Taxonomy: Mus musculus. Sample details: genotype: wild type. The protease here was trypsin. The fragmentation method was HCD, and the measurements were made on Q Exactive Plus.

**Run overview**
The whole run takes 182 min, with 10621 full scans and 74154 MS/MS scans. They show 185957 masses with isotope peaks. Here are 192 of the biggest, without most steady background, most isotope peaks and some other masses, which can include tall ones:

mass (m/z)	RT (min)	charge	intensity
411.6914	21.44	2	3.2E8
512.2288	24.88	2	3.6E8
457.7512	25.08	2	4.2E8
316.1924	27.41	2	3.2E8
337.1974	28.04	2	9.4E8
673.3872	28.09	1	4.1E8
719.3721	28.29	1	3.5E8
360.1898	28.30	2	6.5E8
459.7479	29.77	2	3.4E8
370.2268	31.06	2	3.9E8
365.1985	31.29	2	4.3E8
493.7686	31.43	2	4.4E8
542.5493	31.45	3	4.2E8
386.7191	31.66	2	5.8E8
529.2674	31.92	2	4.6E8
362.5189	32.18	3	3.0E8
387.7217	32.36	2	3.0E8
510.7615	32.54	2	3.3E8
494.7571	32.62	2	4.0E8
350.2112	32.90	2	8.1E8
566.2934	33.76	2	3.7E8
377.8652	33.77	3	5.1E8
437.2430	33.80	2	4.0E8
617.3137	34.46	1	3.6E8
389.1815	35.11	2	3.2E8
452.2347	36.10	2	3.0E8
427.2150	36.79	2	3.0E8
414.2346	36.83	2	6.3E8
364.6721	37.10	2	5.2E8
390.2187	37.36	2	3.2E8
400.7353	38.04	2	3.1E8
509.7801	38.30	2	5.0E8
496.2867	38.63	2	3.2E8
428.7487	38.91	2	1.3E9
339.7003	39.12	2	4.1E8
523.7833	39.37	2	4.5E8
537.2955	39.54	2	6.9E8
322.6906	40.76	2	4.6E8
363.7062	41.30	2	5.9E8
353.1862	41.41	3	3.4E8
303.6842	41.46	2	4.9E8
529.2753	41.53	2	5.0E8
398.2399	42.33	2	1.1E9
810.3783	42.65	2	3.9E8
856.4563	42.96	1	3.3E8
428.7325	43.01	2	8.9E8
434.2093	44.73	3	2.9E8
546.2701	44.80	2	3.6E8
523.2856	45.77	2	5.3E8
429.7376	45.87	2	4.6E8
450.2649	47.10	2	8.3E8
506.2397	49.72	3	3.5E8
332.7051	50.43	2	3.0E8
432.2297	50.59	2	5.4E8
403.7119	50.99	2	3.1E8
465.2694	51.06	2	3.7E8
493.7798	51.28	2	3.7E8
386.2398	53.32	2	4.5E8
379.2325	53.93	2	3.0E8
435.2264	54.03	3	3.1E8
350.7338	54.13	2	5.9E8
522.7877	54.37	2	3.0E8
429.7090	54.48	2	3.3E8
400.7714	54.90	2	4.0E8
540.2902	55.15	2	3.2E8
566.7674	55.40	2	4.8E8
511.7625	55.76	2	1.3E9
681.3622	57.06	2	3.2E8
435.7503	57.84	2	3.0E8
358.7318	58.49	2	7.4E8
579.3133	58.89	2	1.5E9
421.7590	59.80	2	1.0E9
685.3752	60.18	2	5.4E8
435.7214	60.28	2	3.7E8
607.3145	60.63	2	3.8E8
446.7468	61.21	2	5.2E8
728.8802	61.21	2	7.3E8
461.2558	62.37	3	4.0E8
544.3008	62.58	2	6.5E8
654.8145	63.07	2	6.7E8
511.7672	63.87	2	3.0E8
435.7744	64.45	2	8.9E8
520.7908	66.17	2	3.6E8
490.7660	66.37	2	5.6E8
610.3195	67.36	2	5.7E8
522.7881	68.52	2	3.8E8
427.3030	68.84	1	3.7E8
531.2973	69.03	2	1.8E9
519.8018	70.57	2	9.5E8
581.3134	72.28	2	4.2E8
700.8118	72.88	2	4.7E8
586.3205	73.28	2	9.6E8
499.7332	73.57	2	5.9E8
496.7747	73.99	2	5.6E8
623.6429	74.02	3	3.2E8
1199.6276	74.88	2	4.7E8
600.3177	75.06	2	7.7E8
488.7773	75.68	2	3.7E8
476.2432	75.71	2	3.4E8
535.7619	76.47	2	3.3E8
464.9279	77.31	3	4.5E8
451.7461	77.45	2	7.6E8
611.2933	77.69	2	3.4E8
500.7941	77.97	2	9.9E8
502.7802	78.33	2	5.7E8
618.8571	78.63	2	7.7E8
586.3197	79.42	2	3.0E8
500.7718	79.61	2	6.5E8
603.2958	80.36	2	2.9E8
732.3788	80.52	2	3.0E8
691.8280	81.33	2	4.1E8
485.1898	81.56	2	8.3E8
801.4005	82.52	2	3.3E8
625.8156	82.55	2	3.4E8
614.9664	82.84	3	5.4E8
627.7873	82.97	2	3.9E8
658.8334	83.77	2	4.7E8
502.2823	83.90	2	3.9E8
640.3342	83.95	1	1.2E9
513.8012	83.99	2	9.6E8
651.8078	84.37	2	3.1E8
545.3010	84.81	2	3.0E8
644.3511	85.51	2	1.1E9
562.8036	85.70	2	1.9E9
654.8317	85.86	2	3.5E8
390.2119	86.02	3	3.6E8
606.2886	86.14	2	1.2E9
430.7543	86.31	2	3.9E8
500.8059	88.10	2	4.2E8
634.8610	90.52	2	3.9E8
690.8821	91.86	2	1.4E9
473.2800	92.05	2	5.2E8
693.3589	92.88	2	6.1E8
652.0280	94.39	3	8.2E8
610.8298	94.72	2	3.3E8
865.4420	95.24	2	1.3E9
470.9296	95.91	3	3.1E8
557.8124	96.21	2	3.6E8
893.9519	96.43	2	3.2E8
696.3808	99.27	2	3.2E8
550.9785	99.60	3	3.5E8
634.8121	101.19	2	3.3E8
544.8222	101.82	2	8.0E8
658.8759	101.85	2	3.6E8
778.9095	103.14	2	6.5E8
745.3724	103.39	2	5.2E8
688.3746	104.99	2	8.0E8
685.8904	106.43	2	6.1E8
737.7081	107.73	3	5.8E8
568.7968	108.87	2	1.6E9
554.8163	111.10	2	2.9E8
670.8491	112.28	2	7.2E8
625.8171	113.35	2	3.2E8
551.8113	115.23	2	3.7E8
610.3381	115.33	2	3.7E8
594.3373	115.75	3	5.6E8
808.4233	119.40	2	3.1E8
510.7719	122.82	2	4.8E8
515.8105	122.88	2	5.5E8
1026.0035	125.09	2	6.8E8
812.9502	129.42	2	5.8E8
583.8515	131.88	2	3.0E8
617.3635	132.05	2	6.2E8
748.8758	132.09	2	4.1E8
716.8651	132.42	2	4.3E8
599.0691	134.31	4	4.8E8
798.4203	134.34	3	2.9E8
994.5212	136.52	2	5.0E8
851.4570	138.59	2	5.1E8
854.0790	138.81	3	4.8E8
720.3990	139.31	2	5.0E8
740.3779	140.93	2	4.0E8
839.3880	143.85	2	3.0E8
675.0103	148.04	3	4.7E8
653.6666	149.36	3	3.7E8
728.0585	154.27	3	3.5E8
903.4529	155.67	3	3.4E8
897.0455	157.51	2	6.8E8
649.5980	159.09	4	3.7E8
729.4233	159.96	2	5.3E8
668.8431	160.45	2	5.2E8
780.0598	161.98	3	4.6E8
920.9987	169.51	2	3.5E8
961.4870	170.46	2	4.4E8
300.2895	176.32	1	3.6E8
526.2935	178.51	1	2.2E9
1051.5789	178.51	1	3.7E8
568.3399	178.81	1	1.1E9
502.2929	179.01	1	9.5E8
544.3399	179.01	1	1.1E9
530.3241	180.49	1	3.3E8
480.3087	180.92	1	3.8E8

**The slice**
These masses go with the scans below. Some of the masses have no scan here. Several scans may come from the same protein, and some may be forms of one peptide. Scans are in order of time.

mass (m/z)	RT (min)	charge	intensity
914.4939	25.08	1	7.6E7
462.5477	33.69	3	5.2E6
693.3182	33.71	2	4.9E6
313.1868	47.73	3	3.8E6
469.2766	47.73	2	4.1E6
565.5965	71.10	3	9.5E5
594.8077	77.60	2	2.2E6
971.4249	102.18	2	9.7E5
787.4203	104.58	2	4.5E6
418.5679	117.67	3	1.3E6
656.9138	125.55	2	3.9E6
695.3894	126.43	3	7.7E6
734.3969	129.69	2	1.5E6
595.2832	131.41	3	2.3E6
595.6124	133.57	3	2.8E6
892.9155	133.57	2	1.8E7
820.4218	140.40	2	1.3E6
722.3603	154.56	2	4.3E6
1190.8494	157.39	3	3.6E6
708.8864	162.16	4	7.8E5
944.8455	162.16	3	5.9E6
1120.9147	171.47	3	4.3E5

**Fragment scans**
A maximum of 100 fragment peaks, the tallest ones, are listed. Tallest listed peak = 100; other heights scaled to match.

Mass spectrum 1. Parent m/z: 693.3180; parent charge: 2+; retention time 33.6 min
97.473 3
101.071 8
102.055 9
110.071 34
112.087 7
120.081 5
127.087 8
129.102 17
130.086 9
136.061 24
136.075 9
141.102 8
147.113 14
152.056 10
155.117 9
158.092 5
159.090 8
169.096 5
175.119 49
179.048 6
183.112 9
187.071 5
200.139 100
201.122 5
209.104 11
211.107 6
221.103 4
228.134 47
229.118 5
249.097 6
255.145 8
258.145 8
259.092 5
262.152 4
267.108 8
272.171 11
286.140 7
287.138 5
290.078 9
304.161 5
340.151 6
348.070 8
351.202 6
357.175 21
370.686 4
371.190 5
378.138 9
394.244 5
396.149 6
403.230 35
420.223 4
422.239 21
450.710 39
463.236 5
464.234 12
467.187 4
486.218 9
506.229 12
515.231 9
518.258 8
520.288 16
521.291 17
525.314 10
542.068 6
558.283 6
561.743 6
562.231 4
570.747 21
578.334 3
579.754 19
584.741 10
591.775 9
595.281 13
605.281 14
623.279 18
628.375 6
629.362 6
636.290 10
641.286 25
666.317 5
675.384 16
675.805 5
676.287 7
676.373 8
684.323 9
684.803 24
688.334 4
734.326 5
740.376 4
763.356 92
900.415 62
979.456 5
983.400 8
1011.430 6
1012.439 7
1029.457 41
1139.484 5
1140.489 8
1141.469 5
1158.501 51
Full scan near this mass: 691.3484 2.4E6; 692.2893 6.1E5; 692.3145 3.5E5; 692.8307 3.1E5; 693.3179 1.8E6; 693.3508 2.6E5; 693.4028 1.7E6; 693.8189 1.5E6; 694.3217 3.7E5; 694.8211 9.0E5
Candidate: NIEEHASSDVER (0.99)
Source protein: Ras-related protein Rab-8B (Rab8b, P61028)
Ion assignments:
200.14	a2
763.36	y7
900.42	y8
1158.50	y10
175.12	y1
228.13	b2
1029.46	y9
450.71	y8^2+
403.23	y3
110.07	imm(H)
684.80	p-NH3^2+
357.18	b3
570.75	y10-H2O^2+
579.75	y10^2+
623.28	b5
605.28	y5
595.28	a5
506.23	y9-H2O^2+
209.10	internal-HA
636.29	y11^2+
515.23	y9^2+
378.14	internal-EEH-H2O
102.06	imm(E)
486.22	b4
267.11	internal-EH
1140.49	y10-H2O
518.26	y4
983.40	b9
1012.44	y9-NH3
112.09	imm(R-NH3)
340.15	b3-NH3
249.10	internal-EH-H2O
211.11	b2-NH3
396.15	internal-EEH
304.16	y2
259.09	internal-EE
287.14	y2-NH3
201.12	internal-VE-CO
158.09	y1-NH3
1141.47	y10-NH3
229.12	internal-VE
467.19	internal-EEHA

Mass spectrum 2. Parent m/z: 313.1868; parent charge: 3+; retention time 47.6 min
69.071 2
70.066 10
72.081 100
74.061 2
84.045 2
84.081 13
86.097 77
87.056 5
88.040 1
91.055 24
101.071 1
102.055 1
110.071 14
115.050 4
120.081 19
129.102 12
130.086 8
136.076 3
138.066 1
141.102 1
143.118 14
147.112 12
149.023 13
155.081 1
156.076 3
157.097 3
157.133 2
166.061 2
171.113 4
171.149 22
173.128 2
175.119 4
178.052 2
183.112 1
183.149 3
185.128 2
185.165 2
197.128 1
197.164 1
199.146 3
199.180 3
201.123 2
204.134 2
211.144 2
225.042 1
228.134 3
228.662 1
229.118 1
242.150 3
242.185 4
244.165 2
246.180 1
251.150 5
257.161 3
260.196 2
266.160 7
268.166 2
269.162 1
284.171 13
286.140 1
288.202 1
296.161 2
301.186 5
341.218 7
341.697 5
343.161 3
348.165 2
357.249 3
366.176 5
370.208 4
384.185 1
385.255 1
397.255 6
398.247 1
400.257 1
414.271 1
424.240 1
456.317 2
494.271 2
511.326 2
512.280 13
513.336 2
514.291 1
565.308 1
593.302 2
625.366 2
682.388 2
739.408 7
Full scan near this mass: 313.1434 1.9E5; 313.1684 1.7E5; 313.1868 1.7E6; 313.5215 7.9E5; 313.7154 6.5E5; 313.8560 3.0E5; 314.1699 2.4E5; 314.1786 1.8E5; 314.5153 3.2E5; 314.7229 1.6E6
Candidate: VVGGLDIHK (0.99)
Source protein: Calcineurin subunit B type 1 (Ppp3r1, Q63810)
Ion assignments:
72.08	imm(V)
86.10	imm(L/I)
171.15	a2
143.12	internal-GL-CO
110.07	imm(H)
512.28	y4
84.08	imm(K-NH3)
284.17	y2
129.10	y1-H2O
147.11	y1
130.09	y1-NH3
266.16	y2-H2O
739.41	y7
397.26	y3
87.06	internal-GG-CO
341.70	y6^2+
366.18	internal-DIH
251.15	internal-IH
115.05	internal-GG
171.11	internal-GL
370.21	y7^2+
199.15	b2
343.16	internal-GGLD
157.10	internal-VG
228.13	y6^3+
625.37	y5
682.39	y6
494.27	y4-H2O
201.12	internal-LD-CO
74.06	y1^2+
229.12	internal-LD
286.14	internal-GLD
88.04	imm(D)

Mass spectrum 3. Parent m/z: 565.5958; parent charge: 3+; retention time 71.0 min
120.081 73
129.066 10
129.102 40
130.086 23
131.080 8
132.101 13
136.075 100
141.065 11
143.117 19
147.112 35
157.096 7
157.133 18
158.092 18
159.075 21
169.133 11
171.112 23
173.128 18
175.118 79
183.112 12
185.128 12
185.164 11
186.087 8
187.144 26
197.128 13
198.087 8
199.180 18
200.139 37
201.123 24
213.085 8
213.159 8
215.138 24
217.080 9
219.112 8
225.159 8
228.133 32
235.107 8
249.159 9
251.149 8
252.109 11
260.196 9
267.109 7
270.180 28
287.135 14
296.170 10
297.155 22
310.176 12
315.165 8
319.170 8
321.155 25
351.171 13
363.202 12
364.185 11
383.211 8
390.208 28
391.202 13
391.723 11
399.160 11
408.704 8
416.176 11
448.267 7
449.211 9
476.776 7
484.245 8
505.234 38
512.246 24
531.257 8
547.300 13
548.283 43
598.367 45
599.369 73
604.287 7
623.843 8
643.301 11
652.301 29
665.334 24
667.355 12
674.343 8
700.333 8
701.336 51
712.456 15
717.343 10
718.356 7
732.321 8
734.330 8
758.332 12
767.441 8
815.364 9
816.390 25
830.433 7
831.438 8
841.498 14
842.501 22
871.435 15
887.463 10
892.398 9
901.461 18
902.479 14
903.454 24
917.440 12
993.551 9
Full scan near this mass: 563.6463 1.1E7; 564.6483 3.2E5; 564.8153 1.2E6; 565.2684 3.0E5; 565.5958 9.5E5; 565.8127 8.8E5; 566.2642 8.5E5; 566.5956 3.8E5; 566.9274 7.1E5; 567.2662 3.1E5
Candidate: SSSHLPPSSYFN[+0.9840]ASGR (0.99)
Source protein: Tripeptidyl-peptidase 1 (Tpp1, O89023)
Ion assignments:
136.08	imm(Y)
175.12	y1
120.08	imm(F)
505.23	y5
652.30	y6
390.21	y4
512.25	b5
158.09	y1-NH3
399.16	b4
717.34	y13^2+
815.36	y7
319.17	y3
484.25	a5
732.32	b14^2+

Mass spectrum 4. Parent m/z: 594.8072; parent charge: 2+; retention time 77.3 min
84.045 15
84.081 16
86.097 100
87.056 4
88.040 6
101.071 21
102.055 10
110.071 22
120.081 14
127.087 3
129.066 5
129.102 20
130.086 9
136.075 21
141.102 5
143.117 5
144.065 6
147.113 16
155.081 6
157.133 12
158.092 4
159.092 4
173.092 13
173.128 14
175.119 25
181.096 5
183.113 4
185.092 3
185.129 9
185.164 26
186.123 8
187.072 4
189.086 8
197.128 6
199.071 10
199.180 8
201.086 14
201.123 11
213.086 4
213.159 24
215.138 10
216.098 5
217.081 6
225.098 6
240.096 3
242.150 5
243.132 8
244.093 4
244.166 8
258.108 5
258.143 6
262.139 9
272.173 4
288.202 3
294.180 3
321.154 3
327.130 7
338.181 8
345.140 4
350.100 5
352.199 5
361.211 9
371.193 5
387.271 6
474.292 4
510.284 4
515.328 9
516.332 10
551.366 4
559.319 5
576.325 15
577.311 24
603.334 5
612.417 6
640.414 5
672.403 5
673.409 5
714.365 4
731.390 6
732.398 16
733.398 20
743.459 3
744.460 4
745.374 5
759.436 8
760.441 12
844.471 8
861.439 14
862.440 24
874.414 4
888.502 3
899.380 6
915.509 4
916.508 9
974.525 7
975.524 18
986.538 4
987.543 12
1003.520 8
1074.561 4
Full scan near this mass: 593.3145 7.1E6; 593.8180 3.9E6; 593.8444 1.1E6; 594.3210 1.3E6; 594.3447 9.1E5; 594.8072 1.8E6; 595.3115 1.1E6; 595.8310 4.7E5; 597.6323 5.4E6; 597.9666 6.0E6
Candidate: DTQLQQ[+0.9840]IVDK (0.98)
Source protein: Calcineurin subunit B type 1 (Ppp3r1, Q63810)
Ion assignments:
86.10	imm(L/I)
101.07	imm(Q)
129.10	y1-H2O
147.11	y1
84.08	imm(K-NH3)
84.05	imm(Q-NH3)
199.07	b2-H2O
130.09	y1-NH3
361.21	y3
262.14	y2
844.47	y7
189.09	a2
327.13	b3-H2O
217.08	b2
731.39	y6
88.04	a1
371.19	internal-LQQ[+0.9840]
603.33	y5
474.29	y4
714.37	y6-NH3
345.14	b3

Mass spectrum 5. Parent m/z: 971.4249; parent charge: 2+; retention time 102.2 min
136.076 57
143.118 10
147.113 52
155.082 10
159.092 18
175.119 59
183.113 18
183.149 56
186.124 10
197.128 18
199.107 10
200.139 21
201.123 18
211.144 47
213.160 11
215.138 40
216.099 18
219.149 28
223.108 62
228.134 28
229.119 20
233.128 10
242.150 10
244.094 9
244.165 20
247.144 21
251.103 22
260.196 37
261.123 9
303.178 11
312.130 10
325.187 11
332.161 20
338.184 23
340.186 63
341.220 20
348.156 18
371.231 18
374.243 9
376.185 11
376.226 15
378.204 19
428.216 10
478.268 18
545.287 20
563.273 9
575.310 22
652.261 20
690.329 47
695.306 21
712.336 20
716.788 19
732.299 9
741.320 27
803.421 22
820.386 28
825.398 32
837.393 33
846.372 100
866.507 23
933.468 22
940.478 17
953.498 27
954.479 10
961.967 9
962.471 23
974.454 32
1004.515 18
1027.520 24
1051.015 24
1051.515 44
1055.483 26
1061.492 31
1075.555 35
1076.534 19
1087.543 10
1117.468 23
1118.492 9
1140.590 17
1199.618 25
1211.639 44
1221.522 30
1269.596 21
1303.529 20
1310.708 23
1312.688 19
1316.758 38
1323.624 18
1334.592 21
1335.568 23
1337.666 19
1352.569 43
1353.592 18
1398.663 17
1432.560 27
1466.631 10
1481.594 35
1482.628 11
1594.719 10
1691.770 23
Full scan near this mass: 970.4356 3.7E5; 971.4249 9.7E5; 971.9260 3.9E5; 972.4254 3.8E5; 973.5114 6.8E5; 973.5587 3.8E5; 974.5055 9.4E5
Candidate: SYPLEMC[+57.0215]SHFDADEIK (0.99)
Source protein: Calcineurin subunit B type 1 (Ppp3r1, Q63810)
Ion assignments:
846.37	y14^2+
340.19	internal-PLE
223.11	a2
136.08	imm(Y)
147.11	y1
690.33	y6
1352.57	y11
260.20	y2
1481.59	y12
837.39	y7
974.45	y8
1061.49	y9
1221.52	y10
820.39	y7-NH3
1691.77	y14
251.10	b2
575.31	y5
371.23	y3-H2O
348.16	b3
1594.72	y13
732.30	y12-H2O^2+

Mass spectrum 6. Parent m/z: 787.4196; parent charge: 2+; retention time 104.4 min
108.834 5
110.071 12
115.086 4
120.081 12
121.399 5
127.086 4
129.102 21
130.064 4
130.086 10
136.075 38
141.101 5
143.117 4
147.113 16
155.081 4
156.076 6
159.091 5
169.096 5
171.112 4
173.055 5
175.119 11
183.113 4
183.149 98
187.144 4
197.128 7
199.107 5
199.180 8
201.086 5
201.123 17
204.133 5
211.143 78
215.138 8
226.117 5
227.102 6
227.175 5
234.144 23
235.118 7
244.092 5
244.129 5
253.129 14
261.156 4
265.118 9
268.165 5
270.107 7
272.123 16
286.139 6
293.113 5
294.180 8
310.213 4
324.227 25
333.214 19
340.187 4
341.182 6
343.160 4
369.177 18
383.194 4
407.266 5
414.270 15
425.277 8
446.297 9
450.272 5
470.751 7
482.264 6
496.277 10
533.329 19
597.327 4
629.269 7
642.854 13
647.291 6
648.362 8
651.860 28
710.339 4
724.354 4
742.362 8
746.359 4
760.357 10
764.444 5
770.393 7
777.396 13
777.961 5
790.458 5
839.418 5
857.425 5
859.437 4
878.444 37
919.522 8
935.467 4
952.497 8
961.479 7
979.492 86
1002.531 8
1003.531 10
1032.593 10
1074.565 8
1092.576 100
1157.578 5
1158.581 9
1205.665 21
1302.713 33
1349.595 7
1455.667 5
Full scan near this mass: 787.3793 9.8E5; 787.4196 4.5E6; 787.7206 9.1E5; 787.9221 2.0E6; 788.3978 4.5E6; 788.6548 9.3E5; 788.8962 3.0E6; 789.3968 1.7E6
Candidate: GDVPILTTEDSIVSK (0.99)
Source protein: Metaxin (Mtx3, D3YTP3)
Ion assignments:
1092.58	y10
183.15	internal-PI-CO
979.49	y9
211.14	internal-PI
878.44	y8
1302.71	y12
651.86	y12^2+
324.23	internal-PIL
234.14	y2
1205.67	y11
129.10	y1-H2O
533.33	y5
333.21	y3
369.18	b4
201.12	internal-SI
147.11	y1
272.12	b3
777.40	y7
642.85	y12-H2O^2+
130.09	y1-NH3
446.30	y4
199.18	internal-IL-CO
648.36	y6
1074.57	y10-H2O
425.28	internal-PILT
215.14	internal-LT
961.48	y9-H2O
197.13	internal-VP
482.26	b5
341.18	a4
227.18	internal-IL
173.06	b2
244.13	a3
187.14	internal-LT-CO
310.21	internal-VPI
183.11	internal-SI-H2O

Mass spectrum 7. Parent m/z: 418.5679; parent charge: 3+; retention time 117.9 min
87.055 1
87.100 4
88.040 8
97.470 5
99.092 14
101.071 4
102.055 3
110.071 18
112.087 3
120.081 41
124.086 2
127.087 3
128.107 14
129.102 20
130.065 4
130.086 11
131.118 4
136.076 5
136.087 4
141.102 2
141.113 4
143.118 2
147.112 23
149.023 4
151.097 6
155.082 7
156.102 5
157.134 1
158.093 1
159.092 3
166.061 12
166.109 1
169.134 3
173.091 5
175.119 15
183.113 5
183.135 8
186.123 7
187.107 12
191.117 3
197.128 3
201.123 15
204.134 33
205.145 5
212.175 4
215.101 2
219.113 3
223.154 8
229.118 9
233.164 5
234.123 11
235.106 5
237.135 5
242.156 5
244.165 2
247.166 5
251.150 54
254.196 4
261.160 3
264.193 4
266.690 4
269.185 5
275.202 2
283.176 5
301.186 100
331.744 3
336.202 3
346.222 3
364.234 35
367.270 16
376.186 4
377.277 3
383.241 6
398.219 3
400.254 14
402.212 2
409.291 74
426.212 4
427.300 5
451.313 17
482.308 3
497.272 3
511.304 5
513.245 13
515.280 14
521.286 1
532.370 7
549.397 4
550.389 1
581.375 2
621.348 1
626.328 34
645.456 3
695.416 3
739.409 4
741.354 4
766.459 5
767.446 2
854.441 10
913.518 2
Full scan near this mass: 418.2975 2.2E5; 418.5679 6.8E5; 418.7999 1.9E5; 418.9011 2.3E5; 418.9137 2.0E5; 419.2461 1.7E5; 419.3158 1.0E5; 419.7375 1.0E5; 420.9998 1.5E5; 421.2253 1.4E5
Candidate: IHLFDIDVPGK (0.99)
Source protein: Omega-amidase NIT2 (Nit2, Q9JHW2)
Ion assignments:
301.19	y3
251.15	b2
120.08	imm(F)
364.23	b3
626.33	b5
204.13	y2
147.11	y1
129.10	y1-H2O
110.07	imm(H)
201.12	internal-DI-CO
515.28	y5
400.25	y4
513.25	internal-HLFD
187.11	y2-NH3
130.09	y1-NH3
854.44	b7
229.12	internal-DI
88.04	imm(D)
223.15	a2
186.12	y2-H2O
155.08	internal-PG
151.10	y3^2+
233.16	internal-LF-CO
511.30	b4
283.18	y3-H2O
739.41	b6
376.19	internal-LFD
261.16	internal-LF
127.09	internal-PG-CO
497.27	y5-H2O
169.13	internal-VP-CO
197.13	internal-VP
398.22	internal-HLF
346.22	b3-H2O
215.10	internal-DV

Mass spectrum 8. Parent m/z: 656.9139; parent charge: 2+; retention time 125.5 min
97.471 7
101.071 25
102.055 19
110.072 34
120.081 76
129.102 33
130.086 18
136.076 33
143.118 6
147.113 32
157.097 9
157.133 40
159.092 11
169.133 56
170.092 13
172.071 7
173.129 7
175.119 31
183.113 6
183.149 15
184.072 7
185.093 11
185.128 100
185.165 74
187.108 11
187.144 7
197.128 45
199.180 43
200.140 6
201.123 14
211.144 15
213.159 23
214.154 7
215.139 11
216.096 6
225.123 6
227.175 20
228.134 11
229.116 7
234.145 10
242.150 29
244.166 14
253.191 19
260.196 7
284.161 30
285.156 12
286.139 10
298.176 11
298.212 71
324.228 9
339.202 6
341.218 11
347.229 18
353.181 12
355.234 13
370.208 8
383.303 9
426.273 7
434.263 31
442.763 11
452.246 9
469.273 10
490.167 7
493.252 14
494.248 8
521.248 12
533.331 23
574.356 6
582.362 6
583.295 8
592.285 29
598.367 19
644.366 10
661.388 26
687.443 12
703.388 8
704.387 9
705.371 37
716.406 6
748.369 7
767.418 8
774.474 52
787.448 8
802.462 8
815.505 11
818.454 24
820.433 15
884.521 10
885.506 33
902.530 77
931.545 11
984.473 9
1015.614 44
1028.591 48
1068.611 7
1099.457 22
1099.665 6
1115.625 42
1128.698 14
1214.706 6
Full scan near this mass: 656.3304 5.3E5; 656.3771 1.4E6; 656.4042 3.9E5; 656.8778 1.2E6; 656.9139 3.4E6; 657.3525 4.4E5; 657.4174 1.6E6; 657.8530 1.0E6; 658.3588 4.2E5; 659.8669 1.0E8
Candidate: LALIQLQVSSIK (0.99)
Source protein: Omega-amidase NIT2 (Nit2, Q9JHW2)
Ion assignments:
185.13	b2
902.53	y8
298.21	b3
774.47	y7
1015.61	y9
157.13	a2
129.10	y1-H2O
885.51	y8-NH3
147.11	y1
434.26	y4
661.39	y6
101.07	imm(Q)
533.33	y5
347.23	y3
130.09	y1-NH3
1128.70	y10
355.23	internal-LIQ
442.76	y8-H2O^2+
341.22	internal-LQV
469.27	internal-QLQV
644.37	y6-NH3
884.52	y8-H2O
370.21	internal-QLQ
260.20	y2
426.27	internal-ALIQ

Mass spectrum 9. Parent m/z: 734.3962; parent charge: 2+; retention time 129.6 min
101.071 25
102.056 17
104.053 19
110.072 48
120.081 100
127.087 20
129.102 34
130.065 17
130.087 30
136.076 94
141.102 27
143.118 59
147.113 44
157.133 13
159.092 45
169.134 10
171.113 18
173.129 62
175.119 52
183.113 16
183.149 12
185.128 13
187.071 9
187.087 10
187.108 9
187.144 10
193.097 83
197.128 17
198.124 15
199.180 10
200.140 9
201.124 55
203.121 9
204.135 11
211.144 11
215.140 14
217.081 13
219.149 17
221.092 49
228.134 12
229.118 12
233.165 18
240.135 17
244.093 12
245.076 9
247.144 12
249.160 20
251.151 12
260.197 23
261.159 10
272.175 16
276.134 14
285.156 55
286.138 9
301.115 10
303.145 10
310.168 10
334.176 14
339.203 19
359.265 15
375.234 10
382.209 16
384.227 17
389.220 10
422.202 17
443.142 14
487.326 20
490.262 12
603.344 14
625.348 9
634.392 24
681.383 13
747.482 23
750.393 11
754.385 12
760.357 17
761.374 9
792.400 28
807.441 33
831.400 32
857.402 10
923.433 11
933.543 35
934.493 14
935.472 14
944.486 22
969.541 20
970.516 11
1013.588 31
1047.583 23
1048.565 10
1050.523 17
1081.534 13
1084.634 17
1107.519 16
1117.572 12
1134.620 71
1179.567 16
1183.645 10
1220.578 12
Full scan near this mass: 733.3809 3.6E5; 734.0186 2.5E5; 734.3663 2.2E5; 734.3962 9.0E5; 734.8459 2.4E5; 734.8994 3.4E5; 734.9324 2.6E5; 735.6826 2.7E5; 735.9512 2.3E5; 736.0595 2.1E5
Candidate: GYISNGELFQVLK (0.99)
Source protein: Calcineurin subunit B type 1 (Ppp3r1, Q63810)
Ion assignments:
120.08	imm(F)
136.08	imm(Y)
193.10	a2
1134.62	y10
221.09	b2
147.11	y1
933.54	y8
129.10	y1-H2O
130.09	y1-NH3
101.07	imm(Q)
634.39	y5
747.48	y6
260.20	y2
1047.58	y9
487.33	y4
102.06	imm(E)
359.27	y3
334.18	b3
389.22	internal-LFQ
301.12	internal-NGE

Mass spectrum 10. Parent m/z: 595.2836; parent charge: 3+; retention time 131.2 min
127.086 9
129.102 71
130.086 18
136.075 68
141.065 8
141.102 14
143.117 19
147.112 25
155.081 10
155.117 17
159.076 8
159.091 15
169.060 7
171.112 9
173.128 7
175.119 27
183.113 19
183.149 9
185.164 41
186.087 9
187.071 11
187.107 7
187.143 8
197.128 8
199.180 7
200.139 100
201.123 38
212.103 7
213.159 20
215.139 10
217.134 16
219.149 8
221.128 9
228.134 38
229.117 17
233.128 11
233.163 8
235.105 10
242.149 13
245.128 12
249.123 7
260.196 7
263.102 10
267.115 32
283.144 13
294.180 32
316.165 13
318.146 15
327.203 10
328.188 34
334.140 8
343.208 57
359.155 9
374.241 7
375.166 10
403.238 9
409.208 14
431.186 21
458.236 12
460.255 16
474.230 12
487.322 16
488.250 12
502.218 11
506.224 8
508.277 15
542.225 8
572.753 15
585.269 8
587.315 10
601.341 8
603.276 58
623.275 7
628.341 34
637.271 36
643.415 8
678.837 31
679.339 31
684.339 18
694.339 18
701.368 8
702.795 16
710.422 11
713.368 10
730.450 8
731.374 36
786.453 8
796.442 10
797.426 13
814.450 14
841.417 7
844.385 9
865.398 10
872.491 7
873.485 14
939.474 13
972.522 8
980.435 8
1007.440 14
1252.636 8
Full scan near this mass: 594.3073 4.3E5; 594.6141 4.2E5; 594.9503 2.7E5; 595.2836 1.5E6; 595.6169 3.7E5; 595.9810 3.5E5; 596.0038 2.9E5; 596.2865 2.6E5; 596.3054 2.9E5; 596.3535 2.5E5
Candidate: VIDIFDTDGNGEVDFK (0.90)
Source protein: Calcineurin subunit B type 1 (Ppp3r1, Q63810)
Ion assignments:
129.10	y1-H2O
185.16	a2
328.19	b3
294.18	y2
147.11	y1
213.16	b2
694.34	y6
130.09	y1-NH3
508.28	y4
409.21	y3
865.40	y8
980.44	y9

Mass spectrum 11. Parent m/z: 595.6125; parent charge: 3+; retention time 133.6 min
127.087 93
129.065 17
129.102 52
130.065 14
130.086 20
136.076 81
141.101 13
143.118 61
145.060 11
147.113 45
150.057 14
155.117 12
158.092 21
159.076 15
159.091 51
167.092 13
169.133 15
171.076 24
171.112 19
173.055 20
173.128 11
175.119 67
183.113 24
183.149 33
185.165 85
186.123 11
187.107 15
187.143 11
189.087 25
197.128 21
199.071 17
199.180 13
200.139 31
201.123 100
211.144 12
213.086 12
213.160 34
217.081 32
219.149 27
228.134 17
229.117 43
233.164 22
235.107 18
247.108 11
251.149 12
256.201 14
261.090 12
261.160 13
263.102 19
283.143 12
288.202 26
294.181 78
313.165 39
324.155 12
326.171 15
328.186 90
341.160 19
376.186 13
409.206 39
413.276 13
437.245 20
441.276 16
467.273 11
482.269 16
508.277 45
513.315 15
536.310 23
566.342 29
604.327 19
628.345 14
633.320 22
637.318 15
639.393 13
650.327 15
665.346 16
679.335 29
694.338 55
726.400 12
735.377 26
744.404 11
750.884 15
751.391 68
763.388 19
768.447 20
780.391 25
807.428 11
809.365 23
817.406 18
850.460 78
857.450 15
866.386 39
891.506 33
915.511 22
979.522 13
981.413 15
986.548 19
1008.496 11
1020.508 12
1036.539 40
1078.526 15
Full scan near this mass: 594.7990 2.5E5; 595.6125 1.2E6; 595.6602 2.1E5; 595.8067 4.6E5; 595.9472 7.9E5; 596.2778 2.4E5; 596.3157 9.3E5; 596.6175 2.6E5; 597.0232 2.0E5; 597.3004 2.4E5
Compared with scan 10, the neutral mass is about 0.99 Da heavier. Shared peaks include that scan's b2, b3, y1, y2, y3, y4 and y6. Shifted by that mass: that scan's y8 to 866.39, y9 to 981.41.
Candidate: VIDIFDTDGN[+0.9840]GEVDFK (0.99)
Source protein: Calcineurin subunit B type 1 (Ppp3r1, Q63810)
Ion assignments:
328.19	b3
185.17	a2
294.18	y2
694.34	y6
129.10	y1-H2O
147.11	y1
508.28	y4
409.21	y3
866.39	y8
213.16	b2
809.37	y7
130.09	y1-NH3
637.32	y5
981.41	y9
376.19	internal-DIF

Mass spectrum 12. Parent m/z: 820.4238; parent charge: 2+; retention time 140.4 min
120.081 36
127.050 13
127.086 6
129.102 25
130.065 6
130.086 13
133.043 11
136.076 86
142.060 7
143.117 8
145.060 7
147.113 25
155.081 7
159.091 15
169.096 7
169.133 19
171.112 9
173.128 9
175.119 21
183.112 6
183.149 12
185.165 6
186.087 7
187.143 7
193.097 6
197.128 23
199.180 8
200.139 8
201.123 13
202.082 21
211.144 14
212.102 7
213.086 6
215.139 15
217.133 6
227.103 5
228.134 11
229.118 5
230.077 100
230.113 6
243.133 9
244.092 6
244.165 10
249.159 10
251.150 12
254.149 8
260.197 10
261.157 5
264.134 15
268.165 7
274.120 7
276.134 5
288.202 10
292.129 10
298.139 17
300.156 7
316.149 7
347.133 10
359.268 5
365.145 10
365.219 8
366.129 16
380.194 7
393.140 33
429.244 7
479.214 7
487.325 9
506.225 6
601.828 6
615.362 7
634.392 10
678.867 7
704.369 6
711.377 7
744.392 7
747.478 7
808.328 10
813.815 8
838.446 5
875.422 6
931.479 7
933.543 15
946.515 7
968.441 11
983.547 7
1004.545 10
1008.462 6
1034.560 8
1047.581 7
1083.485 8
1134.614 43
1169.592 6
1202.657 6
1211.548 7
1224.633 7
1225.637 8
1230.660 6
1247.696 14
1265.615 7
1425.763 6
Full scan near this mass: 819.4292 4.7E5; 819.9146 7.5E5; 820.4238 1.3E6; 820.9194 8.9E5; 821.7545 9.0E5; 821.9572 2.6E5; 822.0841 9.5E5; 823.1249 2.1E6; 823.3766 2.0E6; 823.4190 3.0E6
Relative to scan 9, the neutral mass is about 172.06 Da heavier. Recurring here: that scan's y2, y3, y4, y5, y6, y8, y9 and y10. Shifted by that mass: that scan's b2 to 393.14 (b3 here), b3 to 506.23 (b4 here).
Candidate: [+57.0215]-DGYISNGELFQVLK (0.70); anything else (0.30)
Source protein: Calcineurin subunit B type 1 (Ppp3r1, Q63810), if the peptide is right
Ion assignments:
230.08	b2
136.08	imm(Y)
1134.61	y10
120.08	imm(F)
393.14	b3
147.11	y1
129.10	y1-H2O
202.08	a2
933.54	y8
1247.70	y11
130.09	y1-NH3
634.39	y5
260.20	y2
365.15	a3
487.33	y4
1047.58	y9
300.16	internal-GEL
145.06	a1
747.48	y6
1230.66	y11-NH3
506.23	b4
359.27	y3

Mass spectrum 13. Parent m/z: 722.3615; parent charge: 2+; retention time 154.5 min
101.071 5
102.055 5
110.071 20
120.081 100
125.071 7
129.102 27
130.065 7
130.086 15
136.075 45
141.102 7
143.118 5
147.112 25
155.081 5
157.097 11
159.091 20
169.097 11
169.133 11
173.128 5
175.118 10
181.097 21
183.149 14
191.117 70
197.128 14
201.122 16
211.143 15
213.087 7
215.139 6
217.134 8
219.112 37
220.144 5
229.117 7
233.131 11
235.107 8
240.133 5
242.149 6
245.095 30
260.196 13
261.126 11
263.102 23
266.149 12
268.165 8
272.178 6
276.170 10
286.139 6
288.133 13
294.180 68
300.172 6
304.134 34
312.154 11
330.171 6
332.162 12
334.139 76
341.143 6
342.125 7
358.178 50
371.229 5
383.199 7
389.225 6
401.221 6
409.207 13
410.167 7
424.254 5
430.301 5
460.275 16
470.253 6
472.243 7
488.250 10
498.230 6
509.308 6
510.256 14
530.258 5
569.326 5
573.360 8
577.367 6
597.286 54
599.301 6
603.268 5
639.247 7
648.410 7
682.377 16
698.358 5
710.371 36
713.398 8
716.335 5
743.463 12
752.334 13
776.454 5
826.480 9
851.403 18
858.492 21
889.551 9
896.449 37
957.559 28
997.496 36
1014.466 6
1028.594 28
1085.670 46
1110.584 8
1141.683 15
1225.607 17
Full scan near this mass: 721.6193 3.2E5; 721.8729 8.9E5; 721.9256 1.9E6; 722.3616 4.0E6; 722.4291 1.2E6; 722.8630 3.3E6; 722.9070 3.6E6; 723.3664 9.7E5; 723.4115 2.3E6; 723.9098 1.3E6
Candidate: AFN[+0.9840]LTWISTDFK (0.99)
Source protein: Tissue factor (F3, P20352)
Ion assignments:
120.08	imm(F)
334.14	b3
191.12	a2
294.18	y2
597.29	y5
219.11	b2
896.45	y7
997.50	y8
710.37	y6
129.10	y1-H2O
147.11	y1
159.09	imm(W)
1225.61	y10
130.09	y1-NH3
510.26	y4
409.21	y3
276.17	y2-H2O
488.25	internal-TWIS
1110.58	y9
401.22	internal-LTW
530.26	b5-H2O
716.34	b6-H2O

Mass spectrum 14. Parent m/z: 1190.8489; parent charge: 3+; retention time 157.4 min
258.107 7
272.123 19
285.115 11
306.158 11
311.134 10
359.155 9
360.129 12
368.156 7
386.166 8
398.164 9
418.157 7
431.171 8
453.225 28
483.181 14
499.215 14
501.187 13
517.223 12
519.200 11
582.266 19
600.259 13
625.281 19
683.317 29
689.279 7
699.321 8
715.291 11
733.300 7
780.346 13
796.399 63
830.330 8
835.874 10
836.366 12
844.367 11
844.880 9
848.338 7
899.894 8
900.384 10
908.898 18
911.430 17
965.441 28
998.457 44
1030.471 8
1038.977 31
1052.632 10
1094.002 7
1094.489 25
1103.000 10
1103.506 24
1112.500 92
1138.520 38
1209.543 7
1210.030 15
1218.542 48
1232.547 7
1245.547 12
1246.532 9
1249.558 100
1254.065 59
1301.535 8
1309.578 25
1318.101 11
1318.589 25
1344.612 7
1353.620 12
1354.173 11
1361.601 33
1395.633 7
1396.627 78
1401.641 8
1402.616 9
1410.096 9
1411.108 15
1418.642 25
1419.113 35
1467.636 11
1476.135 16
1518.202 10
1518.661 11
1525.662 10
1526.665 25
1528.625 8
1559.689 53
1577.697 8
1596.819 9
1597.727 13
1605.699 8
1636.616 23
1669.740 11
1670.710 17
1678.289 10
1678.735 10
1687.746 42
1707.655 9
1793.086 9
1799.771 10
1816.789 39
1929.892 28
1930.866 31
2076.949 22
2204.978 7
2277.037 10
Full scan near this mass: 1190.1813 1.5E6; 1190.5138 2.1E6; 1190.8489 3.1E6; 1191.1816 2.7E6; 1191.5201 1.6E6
Candidate: DVGSGTTN[+0.9840]NSQAC[+57.0215]AQFLEQYFHNSDLTEFMR at M+2 (0.60); DVGSGTTNN[+0.9840]SQAC[+57.0215]AQFLEQYFHNSDLTEFMR at M+2 (0.25)
Source protein: Tripeptidyl-peptidase 1 (Tpp1, O89023)
Ion assignments, assuming the first:
1249.56	y10
1112.50	y9
1396.63	y11
796.40	y6
1254.07	y20^2+
1559.69	y12
1218.54	y19^2+
998.46	y8
1687.75	y13
1816.79	y14
1138.52	y18^2+
1361.60	y22^2+
1038.98	y16^2+
683.32	y5
965.44	y15^2+
453.23	y3
1929.89	y15
1526.67	y25^2+
1309.58	y21-NH3^2+
1094.49	y9-H2O
1103.51	y17^2+ isotope
2076.95	y16
582.27	y4
625.28	y10^2+
272.12	b3
908.90	y14^2+
1670.71	y13-NH3
911.43	y7
1476.14	y24^2+
1210.03	y19-NH3^2+
499.22	b6-H2O
600.26	b7-H2O
780.35	y12^2+
517.22	b6
1245.55	y20-NH3^2+
1467.64	y24-NH3^2+
1669.74	y13-H2O
844.37	y13^2+
1318.10	y21^2+
306.16	y2
715.29	b8-H2O
900.38	y14-NH3^2+
835.87	y13-NH3^2+
1103.00	y17^2+
1799.77	y14-NH3
359.16	b4
1410.10	y23-NH3^2+
398.16	b5-H2O
431.17	internal-QAC[+57.0215]A
1605.70	y27^2+
899.89	y14-H2O^2+
1030.47	y16-NH3^2+
418.16	internal-TN[+0.9840]NS
733.30	b8
258.11	internal-EQ
1094.00	y17-H2O^2+
2204.98	y17
1232.55	y10-NH3
1209.54	y19-H2O^2+

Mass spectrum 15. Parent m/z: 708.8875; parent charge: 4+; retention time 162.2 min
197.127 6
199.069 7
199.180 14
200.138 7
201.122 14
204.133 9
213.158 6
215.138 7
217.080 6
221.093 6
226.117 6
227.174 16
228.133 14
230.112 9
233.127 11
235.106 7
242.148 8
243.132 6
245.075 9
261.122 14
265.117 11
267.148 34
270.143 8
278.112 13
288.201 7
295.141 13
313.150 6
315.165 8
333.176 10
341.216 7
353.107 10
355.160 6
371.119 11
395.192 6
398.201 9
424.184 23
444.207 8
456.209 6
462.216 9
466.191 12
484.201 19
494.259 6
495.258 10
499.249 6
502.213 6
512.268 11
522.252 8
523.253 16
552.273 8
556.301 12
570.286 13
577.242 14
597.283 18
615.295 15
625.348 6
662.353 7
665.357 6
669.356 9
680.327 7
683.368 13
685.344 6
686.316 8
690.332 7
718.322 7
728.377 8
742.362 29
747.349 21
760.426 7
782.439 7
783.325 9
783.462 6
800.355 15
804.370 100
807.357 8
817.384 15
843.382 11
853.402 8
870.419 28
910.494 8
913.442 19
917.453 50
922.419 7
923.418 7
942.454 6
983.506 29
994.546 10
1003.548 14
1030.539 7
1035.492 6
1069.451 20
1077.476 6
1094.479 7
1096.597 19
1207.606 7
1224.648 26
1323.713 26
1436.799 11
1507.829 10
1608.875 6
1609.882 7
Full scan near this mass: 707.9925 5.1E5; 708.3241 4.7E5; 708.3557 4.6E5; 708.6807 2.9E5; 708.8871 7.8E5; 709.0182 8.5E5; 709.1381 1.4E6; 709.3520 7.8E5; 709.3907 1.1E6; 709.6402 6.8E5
Candidate: EDGSIIIVPATQTAIVQLLQGEHMLR (0.99)
Source protein: WD repeat-containing protein 7 (Wdr7, Q920I9)
Ion assignments:
742.36	y6
983.51	y8
870.42	y7
1224.65	b12
1323.71	y11
1096.60	b11
484.20	b5-H2O
597.28	b6-H2O
615.30	b6
1003.55	y18^2+
570.29	internal-PATQTA
556.30	y4
371.12	b4-H2O
1436.80	y12
994.55	y18-H2O^2+
1507.83	y13
398.20	internal-PATQ
245.08	b2
669.36	y18^3+
910.49	y16-H2O^2+
270.14	y4-NH3^2+
728.38	b7
853.40	y7-NH3
662.35	y11^2+
1207.61	b12-NH3
341.22	internal-IVQ
288.20	y2
1609.88	b16 isotope
217.08	a2
1608.88	b16
499.25	internal-PATQT
685.34	y5
502.21	b5

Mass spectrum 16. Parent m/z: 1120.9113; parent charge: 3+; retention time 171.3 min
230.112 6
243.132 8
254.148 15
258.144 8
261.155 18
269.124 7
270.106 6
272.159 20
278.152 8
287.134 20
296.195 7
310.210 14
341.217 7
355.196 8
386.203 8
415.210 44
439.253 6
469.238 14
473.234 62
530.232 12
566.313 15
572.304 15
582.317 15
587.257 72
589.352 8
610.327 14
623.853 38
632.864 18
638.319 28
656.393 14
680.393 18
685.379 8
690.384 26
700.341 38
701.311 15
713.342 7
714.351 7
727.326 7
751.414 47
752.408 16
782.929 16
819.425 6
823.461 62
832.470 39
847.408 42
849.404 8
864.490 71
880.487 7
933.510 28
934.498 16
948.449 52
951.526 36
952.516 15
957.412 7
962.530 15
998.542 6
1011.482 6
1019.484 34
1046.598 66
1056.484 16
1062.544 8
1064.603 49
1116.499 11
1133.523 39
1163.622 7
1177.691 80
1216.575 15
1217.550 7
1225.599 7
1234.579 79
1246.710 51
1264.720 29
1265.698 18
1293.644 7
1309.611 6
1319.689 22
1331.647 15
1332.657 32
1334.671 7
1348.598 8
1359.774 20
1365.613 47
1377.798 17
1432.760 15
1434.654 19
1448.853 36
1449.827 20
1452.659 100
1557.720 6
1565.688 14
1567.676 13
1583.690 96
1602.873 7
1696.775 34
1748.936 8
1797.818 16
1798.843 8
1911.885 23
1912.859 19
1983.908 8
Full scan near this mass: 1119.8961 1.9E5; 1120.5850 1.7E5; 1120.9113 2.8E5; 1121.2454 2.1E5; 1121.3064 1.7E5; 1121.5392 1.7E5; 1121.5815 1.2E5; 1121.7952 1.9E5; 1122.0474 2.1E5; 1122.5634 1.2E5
Candidate: AVTTQHLLSIISLANTLMSMTNATFIGDHMK at M+1 (0.98)
Source protein: WD repeat-containing protein 7 (Wdr7, Q920I9)
Ion assignments:
1452.66	y13
1583.69	y14
1177.69	b11
1234.58	y11
587.26	y5
864.49	b8
1046.60	b10-H2O
823.46	b16-H2O^2+
948.45	y8
1246.71	b12-H2O
1064.60	b10
1365.61	y12
751.41	b7
415.21	y3
847.41	y7
832.47	b16^2+
1133.52	y10
700.34	y6
623.85	b12-H2O^2+
1448.85	b14
951.53	b9
1696.78	y15
1019.48	y9
1264.72	b12
638.32	b6
933.51	b9-H2O
1911.89	y17
272.16	b3
287.13	internal-ANT
1359.77	b13-H2O
1434.65	y13-H2O
680.39	b13-H2O^2+
632.86	b12^2+
1377.80	b13
1797.82	y16
934.50	b9-NH3
1216.58	y11-H2O
254.15	b3-H2O
1565.69	y14-H2O
610.33	a6
530.23	y4
1116.50	y10-NH3
355.20	b4-H2O
386.20	internal-SLAN
278.15	y2
589.35	b11^2+
1348.60	y12-NH3
880.49	b17-NH3^2+
269.12	internal-ANT-H2O
1217.55	y11-NH3
230.11	internal-TQ

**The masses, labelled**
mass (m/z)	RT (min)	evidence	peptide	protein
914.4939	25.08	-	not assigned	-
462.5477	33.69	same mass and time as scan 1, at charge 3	NIEEHASSDVER	Rab8b
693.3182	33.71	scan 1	NIEEHASSDVER	Rab8b
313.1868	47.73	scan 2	VVGGLDIHK	Ppp3r1
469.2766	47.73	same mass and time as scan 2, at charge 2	VVGGLDIHK	Ppp3r1
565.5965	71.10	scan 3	SSSHLPPSSYFN[+0.9840]ASGR	Tpp1
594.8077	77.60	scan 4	DTQLQQ[+0.9840]IVDK	Ppp3r1
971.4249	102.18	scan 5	SYPLEMC[+57.0215]SHFDADEIK	Ppp3r1
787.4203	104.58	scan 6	GDVPILTTEDSIVSK	Mtx3
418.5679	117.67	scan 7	IHLFDIDVPGK	Nit2
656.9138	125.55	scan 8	LALIQLQVSSIK	Nit2
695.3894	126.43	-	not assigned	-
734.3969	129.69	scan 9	GYISNGELFQVLK	Ppp3r1
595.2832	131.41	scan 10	VIDIFDTDGNGEVDFK	Ppp3r1
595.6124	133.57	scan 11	VIDIFDTDGN[+0.9840]GEVDFK	Ppp3r1
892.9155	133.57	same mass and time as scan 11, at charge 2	VIDIFDTDGN[+0.9840]GEVDFK	Ppp3r1
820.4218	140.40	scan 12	[+57.0215]-DGYISNGELFQVLK (uncertain)	Ppp3r1, if the peptide is right
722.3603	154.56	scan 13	AFN[+0.9840]LTWISTDFK	F3
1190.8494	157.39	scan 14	DVGSGTTN[+0.9840]NSQAC[+57.0215]AQFLEQYFHNSDLTEFMR at M+2 (uncertain)	Tpp1
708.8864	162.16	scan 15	EDGSIIIVPATQTAIVQLLQGEHMLR	Wdr7
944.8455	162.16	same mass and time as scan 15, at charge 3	EDGSIIIVPATQTAIVQLLQGEHMLR	Wdr7
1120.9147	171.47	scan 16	AVTTQHLLSIISLANTLMSMTNATFIGDHMK at M+1	Wdr7

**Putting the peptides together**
- Scans 2, 4, 5, 9, 10 and 11: 5 peptides of Calcineurin subunit B type 1 (Ppp3r1, Q63810). These scans cover residues 6-21, 58-73, 105-117, 126-135 and 156-164 of its 170 residues. Scan 12 may belong here too.
- Scans 3 and 14: 2 peptides of Tripeptidyl-peptidase 1 (Tpp1, O89023). These scans cover residues 214-244 and 431-446 of its 562 residues.
- Scans 7 and 8: 2 peptides of Omega-amidase NIT2 (Nit2, Q9JHW2). These scans cover residues 6-17 and 113-123 of its 276 residues.
- Scans 15 and 16: 2 peptides of WD repeat-containing protein 7 (Wdr7, Q920I9). These scans cover residues 426-451 and 885-915 of its 1489 residues.